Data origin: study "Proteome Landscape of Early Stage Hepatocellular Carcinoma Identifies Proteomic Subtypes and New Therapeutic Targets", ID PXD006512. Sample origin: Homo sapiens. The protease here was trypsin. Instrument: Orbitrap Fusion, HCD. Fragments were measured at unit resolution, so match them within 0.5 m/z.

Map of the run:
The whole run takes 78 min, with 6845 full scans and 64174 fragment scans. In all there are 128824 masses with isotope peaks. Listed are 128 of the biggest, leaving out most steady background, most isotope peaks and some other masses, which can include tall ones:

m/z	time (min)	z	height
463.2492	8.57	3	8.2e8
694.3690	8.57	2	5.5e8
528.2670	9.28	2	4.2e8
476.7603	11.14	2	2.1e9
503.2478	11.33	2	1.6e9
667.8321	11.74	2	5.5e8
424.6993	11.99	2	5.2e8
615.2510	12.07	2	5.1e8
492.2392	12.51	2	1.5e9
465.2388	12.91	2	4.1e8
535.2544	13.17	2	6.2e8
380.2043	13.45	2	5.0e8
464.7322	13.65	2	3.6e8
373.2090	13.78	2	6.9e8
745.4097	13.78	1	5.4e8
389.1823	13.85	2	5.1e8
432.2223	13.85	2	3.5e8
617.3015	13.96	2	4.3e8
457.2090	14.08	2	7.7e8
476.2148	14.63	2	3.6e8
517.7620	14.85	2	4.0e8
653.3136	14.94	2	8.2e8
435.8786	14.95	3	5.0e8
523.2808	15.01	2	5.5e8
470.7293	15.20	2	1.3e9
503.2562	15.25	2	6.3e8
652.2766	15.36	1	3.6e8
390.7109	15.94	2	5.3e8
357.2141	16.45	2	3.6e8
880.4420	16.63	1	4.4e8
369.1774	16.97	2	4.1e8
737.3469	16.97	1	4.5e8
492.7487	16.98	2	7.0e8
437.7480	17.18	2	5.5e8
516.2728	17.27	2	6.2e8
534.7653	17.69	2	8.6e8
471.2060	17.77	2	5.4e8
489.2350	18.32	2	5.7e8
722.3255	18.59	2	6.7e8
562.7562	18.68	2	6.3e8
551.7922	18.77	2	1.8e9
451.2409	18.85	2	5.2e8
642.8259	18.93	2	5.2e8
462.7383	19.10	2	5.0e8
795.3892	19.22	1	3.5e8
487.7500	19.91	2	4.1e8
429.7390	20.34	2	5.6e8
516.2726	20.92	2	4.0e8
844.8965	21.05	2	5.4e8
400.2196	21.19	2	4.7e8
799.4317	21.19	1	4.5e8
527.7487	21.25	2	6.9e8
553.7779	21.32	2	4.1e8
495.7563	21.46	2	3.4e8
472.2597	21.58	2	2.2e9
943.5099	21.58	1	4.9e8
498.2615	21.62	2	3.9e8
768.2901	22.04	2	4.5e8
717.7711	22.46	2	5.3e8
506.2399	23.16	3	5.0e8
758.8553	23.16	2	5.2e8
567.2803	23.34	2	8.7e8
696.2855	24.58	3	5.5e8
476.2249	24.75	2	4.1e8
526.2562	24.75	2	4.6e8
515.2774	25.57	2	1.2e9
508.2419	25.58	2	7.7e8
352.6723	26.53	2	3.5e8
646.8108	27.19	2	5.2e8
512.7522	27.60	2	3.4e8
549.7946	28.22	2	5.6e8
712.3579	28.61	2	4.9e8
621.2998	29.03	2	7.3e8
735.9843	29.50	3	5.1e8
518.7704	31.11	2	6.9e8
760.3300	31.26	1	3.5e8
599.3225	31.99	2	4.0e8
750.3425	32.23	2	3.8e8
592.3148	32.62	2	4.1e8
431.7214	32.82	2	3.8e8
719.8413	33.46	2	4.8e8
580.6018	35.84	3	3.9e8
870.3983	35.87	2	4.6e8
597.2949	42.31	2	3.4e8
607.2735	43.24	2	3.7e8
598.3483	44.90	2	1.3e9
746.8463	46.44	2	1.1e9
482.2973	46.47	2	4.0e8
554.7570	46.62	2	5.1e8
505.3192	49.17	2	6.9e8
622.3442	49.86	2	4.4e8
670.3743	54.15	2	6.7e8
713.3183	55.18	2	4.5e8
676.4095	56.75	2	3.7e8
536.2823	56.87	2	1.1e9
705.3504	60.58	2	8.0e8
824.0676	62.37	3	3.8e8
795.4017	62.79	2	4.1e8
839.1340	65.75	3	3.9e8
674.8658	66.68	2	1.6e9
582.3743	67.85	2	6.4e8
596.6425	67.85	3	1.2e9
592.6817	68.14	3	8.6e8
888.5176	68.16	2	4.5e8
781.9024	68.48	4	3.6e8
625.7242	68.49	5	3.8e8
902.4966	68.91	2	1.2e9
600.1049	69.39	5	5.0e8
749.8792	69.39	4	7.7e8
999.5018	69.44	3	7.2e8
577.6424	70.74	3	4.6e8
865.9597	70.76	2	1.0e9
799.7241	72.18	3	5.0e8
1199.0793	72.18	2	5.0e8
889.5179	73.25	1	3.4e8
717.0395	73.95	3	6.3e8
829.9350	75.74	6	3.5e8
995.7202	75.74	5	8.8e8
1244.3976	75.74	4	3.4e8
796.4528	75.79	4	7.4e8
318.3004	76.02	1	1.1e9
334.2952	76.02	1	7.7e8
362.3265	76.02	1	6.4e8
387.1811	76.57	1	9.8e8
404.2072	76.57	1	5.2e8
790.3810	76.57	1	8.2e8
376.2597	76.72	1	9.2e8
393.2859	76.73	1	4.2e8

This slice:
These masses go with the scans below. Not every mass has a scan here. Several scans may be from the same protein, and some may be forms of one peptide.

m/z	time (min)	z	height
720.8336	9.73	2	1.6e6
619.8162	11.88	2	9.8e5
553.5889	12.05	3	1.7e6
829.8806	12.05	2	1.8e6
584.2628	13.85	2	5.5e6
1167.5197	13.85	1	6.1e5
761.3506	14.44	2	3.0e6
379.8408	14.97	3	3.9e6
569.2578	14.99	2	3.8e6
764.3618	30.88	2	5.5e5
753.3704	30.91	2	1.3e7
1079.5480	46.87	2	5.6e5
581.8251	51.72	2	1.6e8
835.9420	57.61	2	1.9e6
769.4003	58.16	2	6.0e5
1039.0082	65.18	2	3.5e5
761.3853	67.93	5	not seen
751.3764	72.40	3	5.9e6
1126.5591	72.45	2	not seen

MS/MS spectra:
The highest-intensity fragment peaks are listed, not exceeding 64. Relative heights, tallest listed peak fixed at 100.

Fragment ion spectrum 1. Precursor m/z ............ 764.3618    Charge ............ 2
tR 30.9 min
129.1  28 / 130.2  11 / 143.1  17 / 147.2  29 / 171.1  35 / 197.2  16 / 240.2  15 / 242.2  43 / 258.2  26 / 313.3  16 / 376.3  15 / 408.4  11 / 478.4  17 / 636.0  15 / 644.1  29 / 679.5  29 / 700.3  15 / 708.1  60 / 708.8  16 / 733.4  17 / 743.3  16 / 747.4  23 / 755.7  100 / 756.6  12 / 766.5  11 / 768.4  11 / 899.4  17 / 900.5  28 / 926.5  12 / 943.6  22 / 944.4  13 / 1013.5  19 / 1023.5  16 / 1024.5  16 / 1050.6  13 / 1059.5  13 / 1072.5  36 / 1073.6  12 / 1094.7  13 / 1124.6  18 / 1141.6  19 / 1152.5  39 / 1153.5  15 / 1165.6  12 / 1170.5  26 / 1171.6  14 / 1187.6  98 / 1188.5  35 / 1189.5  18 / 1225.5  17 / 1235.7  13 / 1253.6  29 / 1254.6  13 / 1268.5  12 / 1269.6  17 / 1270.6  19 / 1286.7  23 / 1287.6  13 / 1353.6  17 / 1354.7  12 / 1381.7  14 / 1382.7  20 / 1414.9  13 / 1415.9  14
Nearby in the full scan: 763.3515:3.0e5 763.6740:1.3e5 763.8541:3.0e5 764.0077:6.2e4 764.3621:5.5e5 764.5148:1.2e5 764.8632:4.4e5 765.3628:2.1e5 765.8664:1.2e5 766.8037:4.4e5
Peak assignments: 755.7 parent-H2O++; 1187.6 y10; 708.1 y13++; 242.2 b3; 1152.5 b11; 1072.5 y9; 171.1 b2; 1188.5 y10 M+1; 679.5 y12++; 644.1 y11++; 147.2 y1; 1253.6 b12; 258.2 y2-NH3; 1170.5 y10-NH3; 1286.7 y11; 943.6 y8; 1124.6 a11; 143.1 a2; 1269.6 y11-NH3; 313.3 a4; 1023.5 b10; 743.3 y6; 376.3 y3; 1153.5 b11 M+1; 1381.7 b13; 1171.6 y10-NH3 M+1; 1254.6 b12 M+1; 1235.7 b12-H2O; 1287.6 y11 M+1; 944.4 y8 M+1; 1073.6 y9 M+1; 926.5 y8-NH3
Match: LGAVDESLSEETQK with a sodium ion in place of a proton (+21.982 Da); the site is not settled
Confidence: high
Other contenders: none in contention
Protein: ERO1-like protein alpha (ERO1A, Q96HE7)

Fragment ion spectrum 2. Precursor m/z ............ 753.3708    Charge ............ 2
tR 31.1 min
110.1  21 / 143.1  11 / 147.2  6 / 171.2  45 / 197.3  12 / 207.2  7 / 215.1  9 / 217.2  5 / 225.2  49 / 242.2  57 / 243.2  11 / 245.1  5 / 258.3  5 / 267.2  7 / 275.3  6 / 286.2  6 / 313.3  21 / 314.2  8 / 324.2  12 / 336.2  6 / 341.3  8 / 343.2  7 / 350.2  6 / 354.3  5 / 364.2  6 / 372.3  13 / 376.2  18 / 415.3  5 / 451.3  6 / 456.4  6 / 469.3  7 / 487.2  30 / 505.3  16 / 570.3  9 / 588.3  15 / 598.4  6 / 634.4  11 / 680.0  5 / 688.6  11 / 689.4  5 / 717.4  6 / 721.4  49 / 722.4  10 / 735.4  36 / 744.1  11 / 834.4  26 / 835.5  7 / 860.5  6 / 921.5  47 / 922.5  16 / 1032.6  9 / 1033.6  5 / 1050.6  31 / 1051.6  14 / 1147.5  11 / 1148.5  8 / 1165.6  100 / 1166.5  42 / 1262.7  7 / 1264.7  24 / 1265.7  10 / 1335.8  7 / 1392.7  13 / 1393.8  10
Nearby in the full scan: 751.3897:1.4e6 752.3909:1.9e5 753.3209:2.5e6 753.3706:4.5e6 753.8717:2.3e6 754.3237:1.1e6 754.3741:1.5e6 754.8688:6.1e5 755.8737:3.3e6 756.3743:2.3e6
Compared with scan 1, this peptide measures about 21.98 Da lighter. Recurring here: that scan's b2, b3, y1 and y3. Moved by the same mass: scan 1's y6 to 721.4, y8 to 921.5, y9 to 1050.6, y10 to 1165.6, y11 to 1264.7.
Peak assignments: 1165.6 y10; 242.2 b3; 721.4 y6; 921.5 y8; 171.2 b2; 1166.5 y10 M+1; 1050.6 y9; 834.4 y7; 1264.7 y11; 313.3 a4; 376.2 y3; 505.3 y4; 922.5 y8 M+1; 1051.6 y9 M+1; 1392.7 y13; 324.2 b4-NH3; 634.4 y5; 143.1 a2; 1147.5 y10-H2O; 1265.7 y11 M+1; 722.4 y6 M+1; 1393.8 y13 M+1; 1032.6 y9-H2O; 341.3 b4; 835.5 y7 M+1; 1335.8 y12; 456.4 b5; 275.3 y2; 147.2 y1; 258.3 y2-NH3
Match: LGAVDESLSEETQK
Confidence: very high
Other contenders: none in contention
Protein: ERO1-like protein alpha (ERO1A, Q96HE7)

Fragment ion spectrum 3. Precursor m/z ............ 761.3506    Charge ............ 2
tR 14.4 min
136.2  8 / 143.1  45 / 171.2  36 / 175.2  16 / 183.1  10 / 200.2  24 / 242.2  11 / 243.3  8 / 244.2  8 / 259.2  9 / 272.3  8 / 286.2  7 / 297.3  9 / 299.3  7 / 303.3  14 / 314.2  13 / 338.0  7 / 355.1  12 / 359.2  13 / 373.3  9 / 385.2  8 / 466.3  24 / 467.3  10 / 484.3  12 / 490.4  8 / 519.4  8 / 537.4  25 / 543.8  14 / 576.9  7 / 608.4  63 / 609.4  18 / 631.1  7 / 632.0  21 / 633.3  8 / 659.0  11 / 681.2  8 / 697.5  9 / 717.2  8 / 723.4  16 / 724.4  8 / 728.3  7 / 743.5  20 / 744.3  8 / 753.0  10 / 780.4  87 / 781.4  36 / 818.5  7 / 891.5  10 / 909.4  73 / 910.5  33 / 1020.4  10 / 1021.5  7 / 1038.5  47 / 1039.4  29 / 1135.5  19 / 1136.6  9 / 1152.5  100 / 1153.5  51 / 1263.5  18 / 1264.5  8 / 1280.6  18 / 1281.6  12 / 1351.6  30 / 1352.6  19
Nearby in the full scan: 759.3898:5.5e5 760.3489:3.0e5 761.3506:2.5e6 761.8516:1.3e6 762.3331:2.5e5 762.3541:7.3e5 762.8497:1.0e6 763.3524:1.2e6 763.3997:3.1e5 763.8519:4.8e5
Peak assignments: 1152.5 y10; 780.4 y7; 909.4 y8; 608.4 y5; 1153.5 y10 M+1; 1038.5 y9; 143.1 a2; 171.2 b2; 781.4 y7 M+1; 910.5 y8 M+1; 1351.6 y12; 537.4 y4; 466.3 y3 or b5-H2O; 632.0 y11-H2O++; 1135.5 y10-NH3; 1352.6 y12 M+1; 609.4 y5 M+1; 1263.5 y11-NH3; 1280.6 y11; 175.2 y1; 723.4 y6; 303.3 y2; 484.3 b5; 1281.6 y11 M+1; 242.2 b3; 1020.4 y9-H2O; 891.5 y8-H2O; 1136.6 y10-NH3 M+1; 136.2 Imm-Y; 519.4 y4-H2O; 1264.5 y11-NH3 M+1; 286.2 y2-NH3; 576.9 y10++
Match: AVAQNEEGDAAYQR
Confidence: very high
Other contenders: none in contention
Protein: Enoyl-CoA hydratase domain-containing protein 2, mitochondrial (ECHDC2, Q86YB7)

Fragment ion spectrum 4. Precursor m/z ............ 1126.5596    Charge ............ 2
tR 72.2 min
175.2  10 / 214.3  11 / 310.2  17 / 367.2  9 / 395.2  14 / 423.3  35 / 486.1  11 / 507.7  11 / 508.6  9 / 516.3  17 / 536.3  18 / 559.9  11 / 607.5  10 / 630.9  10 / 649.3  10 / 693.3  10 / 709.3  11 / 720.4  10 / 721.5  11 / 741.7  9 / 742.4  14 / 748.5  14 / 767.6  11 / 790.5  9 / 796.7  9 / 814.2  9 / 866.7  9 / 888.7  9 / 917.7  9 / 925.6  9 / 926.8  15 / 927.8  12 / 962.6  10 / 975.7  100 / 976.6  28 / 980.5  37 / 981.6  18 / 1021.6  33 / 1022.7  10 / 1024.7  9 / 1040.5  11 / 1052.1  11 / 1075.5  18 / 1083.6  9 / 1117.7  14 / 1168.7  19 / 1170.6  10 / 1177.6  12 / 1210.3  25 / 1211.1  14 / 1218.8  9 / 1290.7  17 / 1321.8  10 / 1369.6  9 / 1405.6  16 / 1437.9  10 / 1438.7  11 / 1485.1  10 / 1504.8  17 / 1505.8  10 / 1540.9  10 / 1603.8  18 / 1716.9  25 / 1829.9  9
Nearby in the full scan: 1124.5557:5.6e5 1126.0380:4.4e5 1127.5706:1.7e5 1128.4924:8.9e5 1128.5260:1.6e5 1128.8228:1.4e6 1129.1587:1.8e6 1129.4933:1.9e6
Peak assignments: 975.7 b17++; 423.3 b4; 1716.9 y14; 1603.8 y13; 536.3 b5; 1075.5 y8; 1290.7 y10; 310.2 b3; 1504.8 y12; 1405.6 y11; 395.2 a4; 748.5 b7; 1117.7 parent-H2O++; 1177.6 b11; 1438.7 b13-NH3; 962.6 b9; 1505.8 y12 M+1; 693.3 y5-NH3; 720.4 a7; 175.2 y1; 649.3 b6; 1829.9 y15
Match: HGDIILVVDNTFMSPYFQR
Confidence: very high
Other contenders: none in contention
Protein: Cystathionine gamma-lyase (CTH, P32929)

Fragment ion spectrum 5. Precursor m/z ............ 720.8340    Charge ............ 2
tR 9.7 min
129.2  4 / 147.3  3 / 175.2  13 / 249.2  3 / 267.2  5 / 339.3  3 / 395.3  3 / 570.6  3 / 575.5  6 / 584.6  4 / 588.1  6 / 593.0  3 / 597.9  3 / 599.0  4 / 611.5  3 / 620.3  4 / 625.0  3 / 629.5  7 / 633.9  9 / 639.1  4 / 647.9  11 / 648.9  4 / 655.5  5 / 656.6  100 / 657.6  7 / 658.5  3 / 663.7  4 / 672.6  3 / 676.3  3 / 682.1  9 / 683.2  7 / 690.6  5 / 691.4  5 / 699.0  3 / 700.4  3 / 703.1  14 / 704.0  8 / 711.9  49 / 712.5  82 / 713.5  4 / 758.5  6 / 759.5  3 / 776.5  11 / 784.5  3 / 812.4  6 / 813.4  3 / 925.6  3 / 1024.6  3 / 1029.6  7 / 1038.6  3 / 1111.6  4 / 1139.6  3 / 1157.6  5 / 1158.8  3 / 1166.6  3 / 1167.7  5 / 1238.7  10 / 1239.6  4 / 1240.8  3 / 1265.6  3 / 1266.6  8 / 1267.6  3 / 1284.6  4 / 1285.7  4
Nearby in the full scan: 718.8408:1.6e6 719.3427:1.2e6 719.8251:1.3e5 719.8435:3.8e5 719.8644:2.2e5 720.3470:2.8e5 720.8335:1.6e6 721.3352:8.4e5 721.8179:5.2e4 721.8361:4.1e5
Peak assignments: 656.6 y10++; 711.9 parent-H2O++; 175.2 y1; 1238.7 a10; 633.9 b10++; 1266.6 b10; 1029.6 y8-NH3; 629.5 y5; 812.4 b6; 758.5 y6; 267.2 b2; 1157.6 y9-NH3; 1167.7 b9; 1139.6 a9; 1158.8 y9-NH3 M+1; 395.3 b3; 759.5 y6 M+1; 813.4 b6 M+1; 1267.6 b10 M+1; 925.6 b7; 249.2 b2-H2O
Match: EHQHEEIQNVR with a sodium ion in place of a proton (+21.982 Da); the site is not settled
Confidence: high
Other contenders: none in contention
Protein: Atlastin-3 (ATL3, Q6DD88)

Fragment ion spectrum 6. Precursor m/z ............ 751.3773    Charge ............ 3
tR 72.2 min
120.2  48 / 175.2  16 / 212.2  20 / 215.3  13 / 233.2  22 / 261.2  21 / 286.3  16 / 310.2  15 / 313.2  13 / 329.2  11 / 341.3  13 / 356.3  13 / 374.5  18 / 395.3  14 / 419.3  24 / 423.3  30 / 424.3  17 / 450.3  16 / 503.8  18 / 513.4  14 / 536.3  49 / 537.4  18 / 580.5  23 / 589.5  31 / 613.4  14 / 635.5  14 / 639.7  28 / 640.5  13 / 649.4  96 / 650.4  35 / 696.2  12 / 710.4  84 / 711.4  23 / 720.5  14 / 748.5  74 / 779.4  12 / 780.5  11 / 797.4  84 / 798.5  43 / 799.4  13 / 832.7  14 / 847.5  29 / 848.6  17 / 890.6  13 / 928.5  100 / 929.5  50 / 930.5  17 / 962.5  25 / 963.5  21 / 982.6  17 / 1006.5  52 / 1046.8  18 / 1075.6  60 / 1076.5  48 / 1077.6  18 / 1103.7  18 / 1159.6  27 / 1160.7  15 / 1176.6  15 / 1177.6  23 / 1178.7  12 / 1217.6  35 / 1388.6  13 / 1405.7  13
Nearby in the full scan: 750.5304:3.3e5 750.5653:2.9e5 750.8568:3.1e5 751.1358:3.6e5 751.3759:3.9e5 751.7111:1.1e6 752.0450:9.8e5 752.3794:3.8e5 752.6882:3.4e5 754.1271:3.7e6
Same neutral mass as scan 4, in a different charge state and at about the same time. Recurring here: scan 4's b5, b6, b7, b9, b11, y1, y8 and y11.
Peak assignments: 928.5 y7; 649.4 b6; 797.4 y6; 710.4 y5; 748.5 b7; 1075.6 y8; 929.5 y7 M+1; 536.3 b5; 120.2 Imm-F; 1076.5 y8 M+1; 798.5 y6 M+1; 650.4 b6 M+1; 589.5 b11++; 423.3 b4; 847.5 b8; 1159.6 b11-H2O or y9-NH3; 962.5 b9; 580.5 b11-H2O++ or y9-NH3++; 1177.6 b11; 711.4 y5 M+1; 212.2 b4++; 537.4 b5 M+1; 848.6 b8 M+1; 175.2 y1; 450.3 y3; 1176.6 y9; 310.2 b3; 395.3 a4; 613.4 y4; 1405.7 y11; 1178.7 b11 M+1; 779.4 y6-H2O
Match: HGDIILVVDNTFMSPYFQR
Confidence: very high
Other contenders: none in contention
Protein: Cystathionine gamma-lyase (CTH, P32929)

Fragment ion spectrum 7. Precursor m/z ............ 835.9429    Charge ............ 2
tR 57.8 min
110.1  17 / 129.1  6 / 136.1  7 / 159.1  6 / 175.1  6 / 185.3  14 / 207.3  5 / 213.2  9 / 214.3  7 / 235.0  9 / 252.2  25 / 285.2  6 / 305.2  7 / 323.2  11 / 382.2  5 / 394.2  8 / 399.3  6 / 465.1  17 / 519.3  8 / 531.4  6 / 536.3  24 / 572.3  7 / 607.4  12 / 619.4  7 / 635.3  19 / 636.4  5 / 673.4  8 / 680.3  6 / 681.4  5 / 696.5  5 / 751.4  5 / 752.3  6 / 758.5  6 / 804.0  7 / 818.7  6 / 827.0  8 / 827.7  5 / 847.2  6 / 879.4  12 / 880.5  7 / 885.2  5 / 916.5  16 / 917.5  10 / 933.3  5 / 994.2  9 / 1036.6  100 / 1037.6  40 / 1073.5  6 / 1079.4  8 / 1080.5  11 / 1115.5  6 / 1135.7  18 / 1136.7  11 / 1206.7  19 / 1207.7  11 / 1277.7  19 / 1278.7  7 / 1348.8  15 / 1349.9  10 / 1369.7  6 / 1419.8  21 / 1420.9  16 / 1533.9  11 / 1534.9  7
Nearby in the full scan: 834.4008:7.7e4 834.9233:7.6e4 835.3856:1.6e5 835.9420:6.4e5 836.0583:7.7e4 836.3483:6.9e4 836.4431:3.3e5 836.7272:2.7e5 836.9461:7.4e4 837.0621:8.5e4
Peak assignments: 1036.6 y10; 1037.6 y10 M+1; 252.2 b2; 536.3 b6; 1419.8 y15; 1277.7 y13; 1206.7 y12; 635.3 b7; 1135.7 y11; 465.1 b5; 1420.9 y15 M+1; 1348.8 y14; 879.4 b9; 607.4 a7; 323.2 b3; 1533.9 y16; 1207.7 y12 M+1; 1136.7 y11 M+1; 1349.9 y14 M+1; 235.0 b2-NH3; 827.0 parent-H2O++; 394.2 b4; 1534.9 y16 M+1; 880.5 b9 M+1; 305.2 b3-H2O; 1278.7 y13 M+1; 531.4 y5; 175.1 y1; 758.5 y16-H2O++; 636.4 b7 M+1
Match: HNAAAAVPFFGGGSVLR
Confidence: very high
Other contenders: none in contention
Protein: N-acetylglutamate synthase, mitochondrial (NAGS, Q8N159)

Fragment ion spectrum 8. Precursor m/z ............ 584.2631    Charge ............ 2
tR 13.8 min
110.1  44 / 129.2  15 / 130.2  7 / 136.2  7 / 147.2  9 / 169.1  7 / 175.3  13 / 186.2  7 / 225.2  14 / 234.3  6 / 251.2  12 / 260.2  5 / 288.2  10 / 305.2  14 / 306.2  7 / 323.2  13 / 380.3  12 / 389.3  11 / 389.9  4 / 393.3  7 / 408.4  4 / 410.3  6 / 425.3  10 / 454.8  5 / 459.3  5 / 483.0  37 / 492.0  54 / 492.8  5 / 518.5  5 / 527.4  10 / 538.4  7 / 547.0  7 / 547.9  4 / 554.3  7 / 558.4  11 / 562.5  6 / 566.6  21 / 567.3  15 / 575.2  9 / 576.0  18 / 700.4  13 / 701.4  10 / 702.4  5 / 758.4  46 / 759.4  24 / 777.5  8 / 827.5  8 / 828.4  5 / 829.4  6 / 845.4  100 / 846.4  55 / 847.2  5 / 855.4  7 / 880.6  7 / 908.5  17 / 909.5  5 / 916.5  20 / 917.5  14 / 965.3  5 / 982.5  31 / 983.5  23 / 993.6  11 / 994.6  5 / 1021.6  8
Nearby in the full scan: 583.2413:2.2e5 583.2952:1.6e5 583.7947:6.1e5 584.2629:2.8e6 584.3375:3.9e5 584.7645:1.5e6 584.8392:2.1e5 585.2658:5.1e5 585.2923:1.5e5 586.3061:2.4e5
Peak assignments: 845.4 y7; 846.4 y7 M+1; 492.0 y8++; 758.4 y6; 110.1 Imm-H; 483.0 y8-H2O++; 982.5 y8; 759.4 y6 M+1; 983.5 y8 M+1; 305.2 b3-H2O; 323.2 b3; 175.3 y1; 993.6 b9; 701.4 y5; 425.3 y3; 575.2 parent-H2O++; 827.5 y7-H2O; 554.3 y4; 169.1 b2-NH3; 186.2 b2; 393.3 b4-NH3; 136.2 Imm-Y; 410.3 b4; 702.4 y5 M+1; 994.6 b9 M+1
Match: GQHSGFEYSR
Confidence: very high
Other contenders: none in contention
Protein: Cystathionine gamma-lyase (CTH, P32929)

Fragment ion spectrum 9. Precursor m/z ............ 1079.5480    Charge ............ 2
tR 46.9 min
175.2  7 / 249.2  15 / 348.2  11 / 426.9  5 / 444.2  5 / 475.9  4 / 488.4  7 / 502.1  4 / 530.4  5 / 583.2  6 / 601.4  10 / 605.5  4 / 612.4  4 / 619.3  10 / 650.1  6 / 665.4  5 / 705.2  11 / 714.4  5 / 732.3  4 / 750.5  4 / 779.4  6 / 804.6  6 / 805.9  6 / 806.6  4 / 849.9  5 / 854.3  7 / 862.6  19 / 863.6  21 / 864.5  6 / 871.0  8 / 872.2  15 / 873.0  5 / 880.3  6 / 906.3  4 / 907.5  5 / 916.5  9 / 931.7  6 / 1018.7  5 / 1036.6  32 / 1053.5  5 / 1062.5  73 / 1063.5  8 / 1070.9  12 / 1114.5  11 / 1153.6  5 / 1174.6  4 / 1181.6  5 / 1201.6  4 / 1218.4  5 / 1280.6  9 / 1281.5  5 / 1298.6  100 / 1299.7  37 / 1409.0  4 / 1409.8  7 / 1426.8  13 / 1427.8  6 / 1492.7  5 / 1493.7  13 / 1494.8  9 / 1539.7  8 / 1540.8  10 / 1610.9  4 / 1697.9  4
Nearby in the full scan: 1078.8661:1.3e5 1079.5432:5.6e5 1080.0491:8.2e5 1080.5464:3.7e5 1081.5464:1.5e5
Peak assignments: 1298.6 y12; 1299.7 y12 M+1; 249.2 b2; 1426.8 y13; 348.2 b3; 1114.5 y10; 601.4 b6-H2O or y11++; 619.3 b6; 916.5 y8; 1280.6 y12-H2O; 1539.7 y14; 175.2 y1; 779.4 y7; 805.9 y15++; 1427.8 y13 M+1; 530.4 b5-H2O; 714.4 b7-H2O; 1610.9 y15; 732.3 b7; 1201.6 y11; 605.5 y5; 1697.9 y16
Match: TFVLSALQPSPTHSSSNTQR
Confidence: very high
Other contenders: none in contention
Protein: Inter-alpha-trypsin inhibitor heavy chain H1 (ITIH1, P19827)

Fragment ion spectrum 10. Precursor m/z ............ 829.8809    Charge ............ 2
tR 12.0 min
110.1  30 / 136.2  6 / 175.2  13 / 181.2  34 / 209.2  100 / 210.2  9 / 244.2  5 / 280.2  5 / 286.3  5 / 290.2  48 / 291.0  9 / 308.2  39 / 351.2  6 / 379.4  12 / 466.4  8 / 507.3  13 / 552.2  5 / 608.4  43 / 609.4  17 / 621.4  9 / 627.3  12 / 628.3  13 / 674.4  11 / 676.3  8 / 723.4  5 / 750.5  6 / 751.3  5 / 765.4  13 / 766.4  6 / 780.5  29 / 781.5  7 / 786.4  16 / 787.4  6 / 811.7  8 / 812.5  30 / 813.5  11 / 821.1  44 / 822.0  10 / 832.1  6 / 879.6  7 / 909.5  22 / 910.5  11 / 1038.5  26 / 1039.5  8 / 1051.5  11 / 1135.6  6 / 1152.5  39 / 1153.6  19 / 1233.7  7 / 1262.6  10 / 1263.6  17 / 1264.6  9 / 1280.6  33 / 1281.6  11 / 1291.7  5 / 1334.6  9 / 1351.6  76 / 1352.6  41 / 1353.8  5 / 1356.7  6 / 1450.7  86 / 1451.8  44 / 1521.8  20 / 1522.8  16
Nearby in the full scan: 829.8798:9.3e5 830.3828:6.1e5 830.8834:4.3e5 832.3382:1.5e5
Compared with scan 3, the neutral mass is about 137.06 Da heavier. The peaks in common include scan 3's y5, y6, y7, y8, y9, y10, y11 and y12. Moved by the same mass: that scan's b2 to 308.2 (b3 here), b3 to 379.4 (b4 here), b5 to 621.4 (b6 here).
Peak assignments: 209.2 b2; 1450.7 y13; 1351.6 y12; 290.2 b3-H2O; 1451.8 y13 M+1; 821.1 parent-H2O++; 608.4 y5; 1352.6 y12 M+1; 308.2 b3; 1152.5 y10; 181.2 a2; 1280.6 y11; 780.5 y7; 1038.5 y9; 909.5 y8; 1521.8 y14; 1153.6 y10 M+1; 609.4 y5 M+1; 1263.6 y11-NH3; 1522.8 y14 M+1; 175.2 y1; 507.3 b5; 379.4 b4; 1281.6 y11 M+1; 910.5 y8 M+1; 1051.5 b10; 1262.6 y11-H2O; 621.4 b6; 1334.6 y12-NH3; 1264.6 y11-NH3 M+1; 466.4 y3; 676.3 y12++; 1039.5 y9 M+1; 879.6 b8; 781.5 y7 M+1; 136.2 Imm-Y; 1356.7 b13; 750.5 b7; 1135.6 y10-NH3; 351.2 a4; 286.3 y2-NH3; 723.4 y6; 280.2 a3
Match: HAVAQNEEGDAAYQR
Confidence: very high
Other contenders: none in contention
Protein: Enoyl-CoA hydratase domain-containing protein 2, mitochondrial (ECHDC2, Q86YB7)

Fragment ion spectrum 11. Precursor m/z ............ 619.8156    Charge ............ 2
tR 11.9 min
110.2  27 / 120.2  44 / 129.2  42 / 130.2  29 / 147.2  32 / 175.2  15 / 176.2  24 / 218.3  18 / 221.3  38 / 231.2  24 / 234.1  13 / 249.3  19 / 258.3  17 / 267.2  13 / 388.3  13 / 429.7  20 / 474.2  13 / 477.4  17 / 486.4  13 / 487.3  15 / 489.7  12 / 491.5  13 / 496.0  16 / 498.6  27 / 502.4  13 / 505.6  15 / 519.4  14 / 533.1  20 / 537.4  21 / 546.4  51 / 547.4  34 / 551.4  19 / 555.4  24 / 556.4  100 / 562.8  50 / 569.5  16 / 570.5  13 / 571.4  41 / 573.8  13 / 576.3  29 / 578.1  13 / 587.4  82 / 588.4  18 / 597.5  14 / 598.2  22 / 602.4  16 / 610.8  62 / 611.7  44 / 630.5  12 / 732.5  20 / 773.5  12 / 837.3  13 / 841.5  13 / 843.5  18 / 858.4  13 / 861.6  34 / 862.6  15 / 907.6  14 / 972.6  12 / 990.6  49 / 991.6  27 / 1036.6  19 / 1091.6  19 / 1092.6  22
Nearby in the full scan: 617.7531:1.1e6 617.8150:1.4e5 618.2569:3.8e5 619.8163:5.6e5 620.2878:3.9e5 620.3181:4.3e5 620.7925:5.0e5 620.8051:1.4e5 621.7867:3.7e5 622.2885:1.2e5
Peak assignments: 610.8 parent-H2O++; 546.4 y10++; 990.6 y9; 129.2 y1-H2O; 221.3 a2; 861.6 y8; 147.2 y1; 991.6 y9 M+1; 231.2 b2-H2O; 1092.6 b10; 732.5 y7; 1091.6 y10; 249.3 b2; 218.3 y2; 496.0 y9++; 862.6 y8 M+1; 388.3 y4; 972.6 y9-H2O
Match: FTEEDKTAVAK
Confidence: very high
Other contenders: none in contention
Protein: GTPase IMAP family member 8 (GIMAP8, Q8ND71)

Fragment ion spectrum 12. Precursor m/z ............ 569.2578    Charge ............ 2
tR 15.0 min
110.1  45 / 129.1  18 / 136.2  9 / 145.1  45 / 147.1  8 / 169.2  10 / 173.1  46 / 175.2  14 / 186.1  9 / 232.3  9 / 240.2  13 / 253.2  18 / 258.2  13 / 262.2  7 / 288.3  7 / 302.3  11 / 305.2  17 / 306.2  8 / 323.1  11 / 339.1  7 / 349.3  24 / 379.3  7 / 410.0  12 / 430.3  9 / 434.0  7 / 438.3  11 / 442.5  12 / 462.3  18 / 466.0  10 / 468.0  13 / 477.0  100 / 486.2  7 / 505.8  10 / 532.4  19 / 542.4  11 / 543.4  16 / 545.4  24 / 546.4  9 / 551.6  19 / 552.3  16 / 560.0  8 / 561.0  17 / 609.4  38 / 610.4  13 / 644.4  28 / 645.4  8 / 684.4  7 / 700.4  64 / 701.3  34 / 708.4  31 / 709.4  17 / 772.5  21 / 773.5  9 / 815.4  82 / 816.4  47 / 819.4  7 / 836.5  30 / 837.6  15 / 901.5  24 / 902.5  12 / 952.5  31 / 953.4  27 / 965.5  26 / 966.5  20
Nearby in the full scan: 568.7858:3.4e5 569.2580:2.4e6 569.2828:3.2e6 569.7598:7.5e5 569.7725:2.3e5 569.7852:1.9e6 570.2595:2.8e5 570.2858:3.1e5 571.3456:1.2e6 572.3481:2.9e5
Peak assignments: 477.0 y8++; 815.4 y7; 700.4 y6; 816.4 y7 M+1; 110.1 Imm-H; 701.3 y6 M+1; 952.5 y8; 305.2 b3-H2O; 175.2 y1; 542.4 y4; 323.1 b3; 438.3 b4; 169.2 b2-NH3; 186.1 b2; 232.3 y2; 136.2 Imm-Y; 379.3 y3
Match: GQHDGTYFGR
Confidence: very high
Other contenders: none in contention
Protein: Inter-alpha-trypsin inhibitor heavy chain H1 (ITIH1, P19827)

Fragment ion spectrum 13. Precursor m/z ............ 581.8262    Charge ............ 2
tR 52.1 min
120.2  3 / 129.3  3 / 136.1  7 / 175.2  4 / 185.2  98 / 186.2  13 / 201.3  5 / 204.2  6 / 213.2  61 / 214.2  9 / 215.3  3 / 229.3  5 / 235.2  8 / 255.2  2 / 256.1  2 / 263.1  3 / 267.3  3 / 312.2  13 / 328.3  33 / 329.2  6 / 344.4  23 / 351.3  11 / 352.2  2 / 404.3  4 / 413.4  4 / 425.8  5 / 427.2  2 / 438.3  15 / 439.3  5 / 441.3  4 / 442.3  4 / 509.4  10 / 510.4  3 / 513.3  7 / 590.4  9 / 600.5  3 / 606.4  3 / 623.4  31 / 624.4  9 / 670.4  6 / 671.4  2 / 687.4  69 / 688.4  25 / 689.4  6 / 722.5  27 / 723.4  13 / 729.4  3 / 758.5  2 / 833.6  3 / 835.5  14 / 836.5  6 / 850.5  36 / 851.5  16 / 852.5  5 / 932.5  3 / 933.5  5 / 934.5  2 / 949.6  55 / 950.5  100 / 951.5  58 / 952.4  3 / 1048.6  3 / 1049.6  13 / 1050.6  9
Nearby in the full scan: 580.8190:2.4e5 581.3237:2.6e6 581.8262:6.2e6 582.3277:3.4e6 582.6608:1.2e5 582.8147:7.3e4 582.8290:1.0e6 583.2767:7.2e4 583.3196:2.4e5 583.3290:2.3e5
Peak assignments: 950.5 y9; 185.2 a2; 213.2 b2; 951.5 y9 M+1; 328.3 b3; 623.4 y6; 722.5 y7; 438.3 y4; 835.5 y8; 1049.6 y10; 312.2 y6++; 723.4 y7 M+1; 351.3 y3; 509.4 y5; 1050.6 y10 M+1; 624.4 y6 M+1; 204.2 y2; 836.5 y8 M+1; 439.3 y4 M+1; 933.5 y9-NH3; 413.4 a4; 441.3 b4; 120.2 Imm-F; 932.5 y9-H2O; 510.4 y5 M+1; 606.4 y6-NH3; 934.5 y9-NH3 M+1; 352.2 y3 M+1
Match: LVDLVNASFGK
Confidence: very high
Other contenders: none in contention
Protein: N-acetylglutamate synthase, mitochondrial (NAGS, Q8N159)

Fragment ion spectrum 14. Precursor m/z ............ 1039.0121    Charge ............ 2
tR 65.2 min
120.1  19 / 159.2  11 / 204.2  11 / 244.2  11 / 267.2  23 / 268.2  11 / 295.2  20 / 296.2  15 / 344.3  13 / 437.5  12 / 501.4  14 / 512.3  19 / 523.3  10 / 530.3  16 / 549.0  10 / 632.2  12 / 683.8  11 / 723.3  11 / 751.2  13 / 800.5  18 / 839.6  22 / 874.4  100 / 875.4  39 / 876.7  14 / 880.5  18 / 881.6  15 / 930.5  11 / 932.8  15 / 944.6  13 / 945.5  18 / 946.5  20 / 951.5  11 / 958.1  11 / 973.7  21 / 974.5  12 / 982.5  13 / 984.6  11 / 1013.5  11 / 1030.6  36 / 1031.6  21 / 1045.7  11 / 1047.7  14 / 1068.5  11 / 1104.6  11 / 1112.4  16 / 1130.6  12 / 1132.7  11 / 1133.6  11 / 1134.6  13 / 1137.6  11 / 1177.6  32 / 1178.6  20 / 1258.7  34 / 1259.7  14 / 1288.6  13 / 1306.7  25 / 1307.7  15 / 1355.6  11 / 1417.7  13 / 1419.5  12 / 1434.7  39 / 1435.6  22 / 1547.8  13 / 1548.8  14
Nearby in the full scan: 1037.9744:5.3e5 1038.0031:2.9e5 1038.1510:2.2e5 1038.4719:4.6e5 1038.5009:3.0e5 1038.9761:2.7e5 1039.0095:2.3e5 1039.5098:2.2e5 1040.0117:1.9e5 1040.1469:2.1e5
Peak assignments: 874.4 y7; 1434.7 y12; 875.4 y7 M+1; 1177.6 y10; 1306.7 y11; 1435.6 y12 M+1; 973.7 y16-H2O++ or y8; 1178.6 y10 M+1; 512.3 y4 or b4-H2O; 120.1 Imm-F; 530.3 b4; 1307.7 y11 M+1; 1047.7 b8; 1548.8 b13-NH3; 982.5 y16++; 1417.7 y12-NH3; 344.3 b3; 1288.6 y11-H2O; 1547.8 y13; 244.2 y2-H2O; 1104.6 b9; 159.2 Imm-W; 1013.5 y9-NH3
Match: LTEWLQEFGVPHQYSSR
Confidence: very high
Other contenders: none in contention
Protein: Protein O-GlcNAcase (OGA, O60502)

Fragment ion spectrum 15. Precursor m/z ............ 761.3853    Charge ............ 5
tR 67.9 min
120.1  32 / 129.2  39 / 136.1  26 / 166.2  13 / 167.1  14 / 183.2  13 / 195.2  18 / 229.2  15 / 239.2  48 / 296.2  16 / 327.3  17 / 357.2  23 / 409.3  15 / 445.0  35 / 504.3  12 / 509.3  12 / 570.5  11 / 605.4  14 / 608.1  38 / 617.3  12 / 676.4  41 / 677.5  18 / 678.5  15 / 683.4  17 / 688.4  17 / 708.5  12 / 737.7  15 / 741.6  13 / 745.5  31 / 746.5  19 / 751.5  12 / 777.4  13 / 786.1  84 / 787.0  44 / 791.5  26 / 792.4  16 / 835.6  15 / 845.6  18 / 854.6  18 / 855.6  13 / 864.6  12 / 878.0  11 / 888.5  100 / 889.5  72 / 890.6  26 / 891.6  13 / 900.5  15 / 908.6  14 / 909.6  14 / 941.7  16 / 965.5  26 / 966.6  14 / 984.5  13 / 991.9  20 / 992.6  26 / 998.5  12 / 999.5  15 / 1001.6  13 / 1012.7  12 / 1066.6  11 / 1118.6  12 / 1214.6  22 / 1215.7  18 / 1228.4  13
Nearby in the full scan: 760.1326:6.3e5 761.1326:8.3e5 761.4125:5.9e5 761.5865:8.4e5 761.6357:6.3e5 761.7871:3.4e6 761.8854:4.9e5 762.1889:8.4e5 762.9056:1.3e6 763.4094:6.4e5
Peak assignments: 888.5 y8; 786.1 y15++; 889.5 y8 M+1; 239.2 b2; 676.4 y6; 608.1 y11++ or y17+++; 445.0 y8++; 120.1 Imm-F; 791.5 y7; 1214.6 y11; 1215.7 y11 M+1; 677.5 y6 M+1; 854.6 b8 or y16++; 296.2 b3; 792.4 y7 M+1; 409.3 b4; 605.4 y5; 1001.6 b9; 1228.4 y23++; 984.5 b9-NH3; 504.3 y4
Match: THGLLGQFFHPIGFEVSDIHPGSDPTKPDATMVVR
Confidence: very high
Other contenders: none in contention
Protein: Inter-alpha-trypsin inhibitor heavy chain H1 (ITIH1, P19827)

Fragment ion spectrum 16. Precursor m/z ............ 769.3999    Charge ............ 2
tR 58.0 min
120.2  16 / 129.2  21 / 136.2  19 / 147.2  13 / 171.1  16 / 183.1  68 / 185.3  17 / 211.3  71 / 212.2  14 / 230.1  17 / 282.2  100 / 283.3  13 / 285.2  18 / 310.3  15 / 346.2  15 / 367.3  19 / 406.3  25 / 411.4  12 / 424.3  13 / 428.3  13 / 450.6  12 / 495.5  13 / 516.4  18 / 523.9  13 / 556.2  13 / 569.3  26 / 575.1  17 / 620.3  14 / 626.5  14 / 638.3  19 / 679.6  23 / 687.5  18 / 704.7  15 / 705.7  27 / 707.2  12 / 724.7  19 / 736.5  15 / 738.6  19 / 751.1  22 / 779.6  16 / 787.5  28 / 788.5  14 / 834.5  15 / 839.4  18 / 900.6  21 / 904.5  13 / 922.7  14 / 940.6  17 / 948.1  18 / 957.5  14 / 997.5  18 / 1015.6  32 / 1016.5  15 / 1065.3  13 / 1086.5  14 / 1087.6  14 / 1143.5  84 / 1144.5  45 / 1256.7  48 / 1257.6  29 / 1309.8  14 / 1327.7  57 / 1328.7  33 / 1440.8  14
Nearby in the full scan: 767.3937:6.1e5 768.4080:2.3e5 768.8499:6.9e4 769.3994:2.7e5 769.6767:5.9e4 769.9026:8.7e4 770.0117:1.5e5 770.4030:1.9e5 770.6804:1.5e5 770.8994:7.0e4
Peak assignments: 282.2 b3; 1143.5 y11; 211.3 b2; 183.1 a2; 1327.7 y13; 1256.7 y12; 1144.5 y11 M+1; 1328.7 y13 M+1; 1015.6 y9; 1257.6 y12 M+1; 787.5 y7; 569.3 y5; 406.3 y4; 129.2 y1-H2O; 900.6 y8; 136.2 Imm-Y; 367.3 a4; 638.3 b7; 997.5 y9-H2O; 1016.5 y9 M+1; 1086.5 y10; 788.5 y7 M+1; 1440.8 y14; 424.3 a5; 147.2 y1
Match: PLALGADISMYSATK
Confidence: very high
Other contenders: none in contention
Protein: Cystathionine gamma-lyase (CTH, P32929)

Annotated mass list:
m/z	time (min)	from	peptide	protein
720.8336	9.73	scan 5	EHQHEEIQNVR + a sodium ion in place of a proton (+21.982 Da) (site open)	ATL3
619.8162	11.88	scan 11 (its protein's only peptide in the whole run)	FTEEDKTAVAK	GIMAP8 (rests on one peptide)
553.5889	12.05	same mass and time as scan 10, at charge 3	HAVAQNEEGDAAYQR	ECHDC2
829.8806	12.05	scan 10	HAVAQNEEGDAAYQR	ECHDC2
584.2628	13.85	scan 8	GQHSGFEYSR	CTH
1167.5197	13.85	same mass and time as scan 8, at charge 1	GQHSGFEYSR	CTH
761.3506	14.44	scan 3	AVAQNEEGDAAYQR	ECHDC2
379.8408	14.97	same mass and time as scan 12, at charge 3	GQHDGTYFGR	ITIH1
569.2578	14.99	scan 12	GQHDGTYFGR	ITIH1
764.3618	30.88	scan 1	LGAVDESLSEETQK plus a sodium ion in place of a proton (+21.982 Da), site not determined	ERO1A
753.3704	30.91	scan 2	LGAVDESLSEETQK	ERO1A
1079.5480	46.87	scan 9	TFVLSALQPSPTHSSSNTQR	ITIH1
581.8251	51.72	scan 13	LVDLVNASFGK	NAGS
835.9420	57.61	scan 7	HNAAAAVPFFGGGSVLR	NAGS
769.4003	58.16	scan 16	PLALGADISMYSATK	CTH
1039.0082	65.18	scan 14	LTEWLQEFGVPHQYSSR	OGA
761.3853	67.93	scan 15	THGLLGQFFHPIGFEVSDIHPGSDPTKPDATMVVR	ITIH1
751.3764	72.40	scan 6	HGDIILVVDNTFMSPYFQR	CTH
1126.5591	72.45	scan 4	HGDIILVVDNTFMSPYFQR	CTH

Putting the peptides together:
- Scans 3 and 10: 2 peptides of Enoyl-CoA hydratase domain-containing protein 2, mitochondrial (ECHDC2, Q86YB7). These scans cover residues 209-223 of its 292 residues.
- Scans 4, 6, 8 and 16: 3 peptides of Cystathionine gamma-lyase (CTH, P32929). These scans cover residues 53-62 and 179-212 of its 405 residues.
- Scans 7 and 13: 2 peptides of N-acetylglutamate synthase, mitochondrial (NAGS, Q8N159). These scans cover residues 209-225 and 391-401 of its 534 residues.
- Scans 9, 12 and 15: 3 peptides of Inter-alpha-trypsin inhibitor heavy chain H1 (ITIH1, P19827). These scans cover residues 642-661, 723-732 and 827-861 of its 911 residues.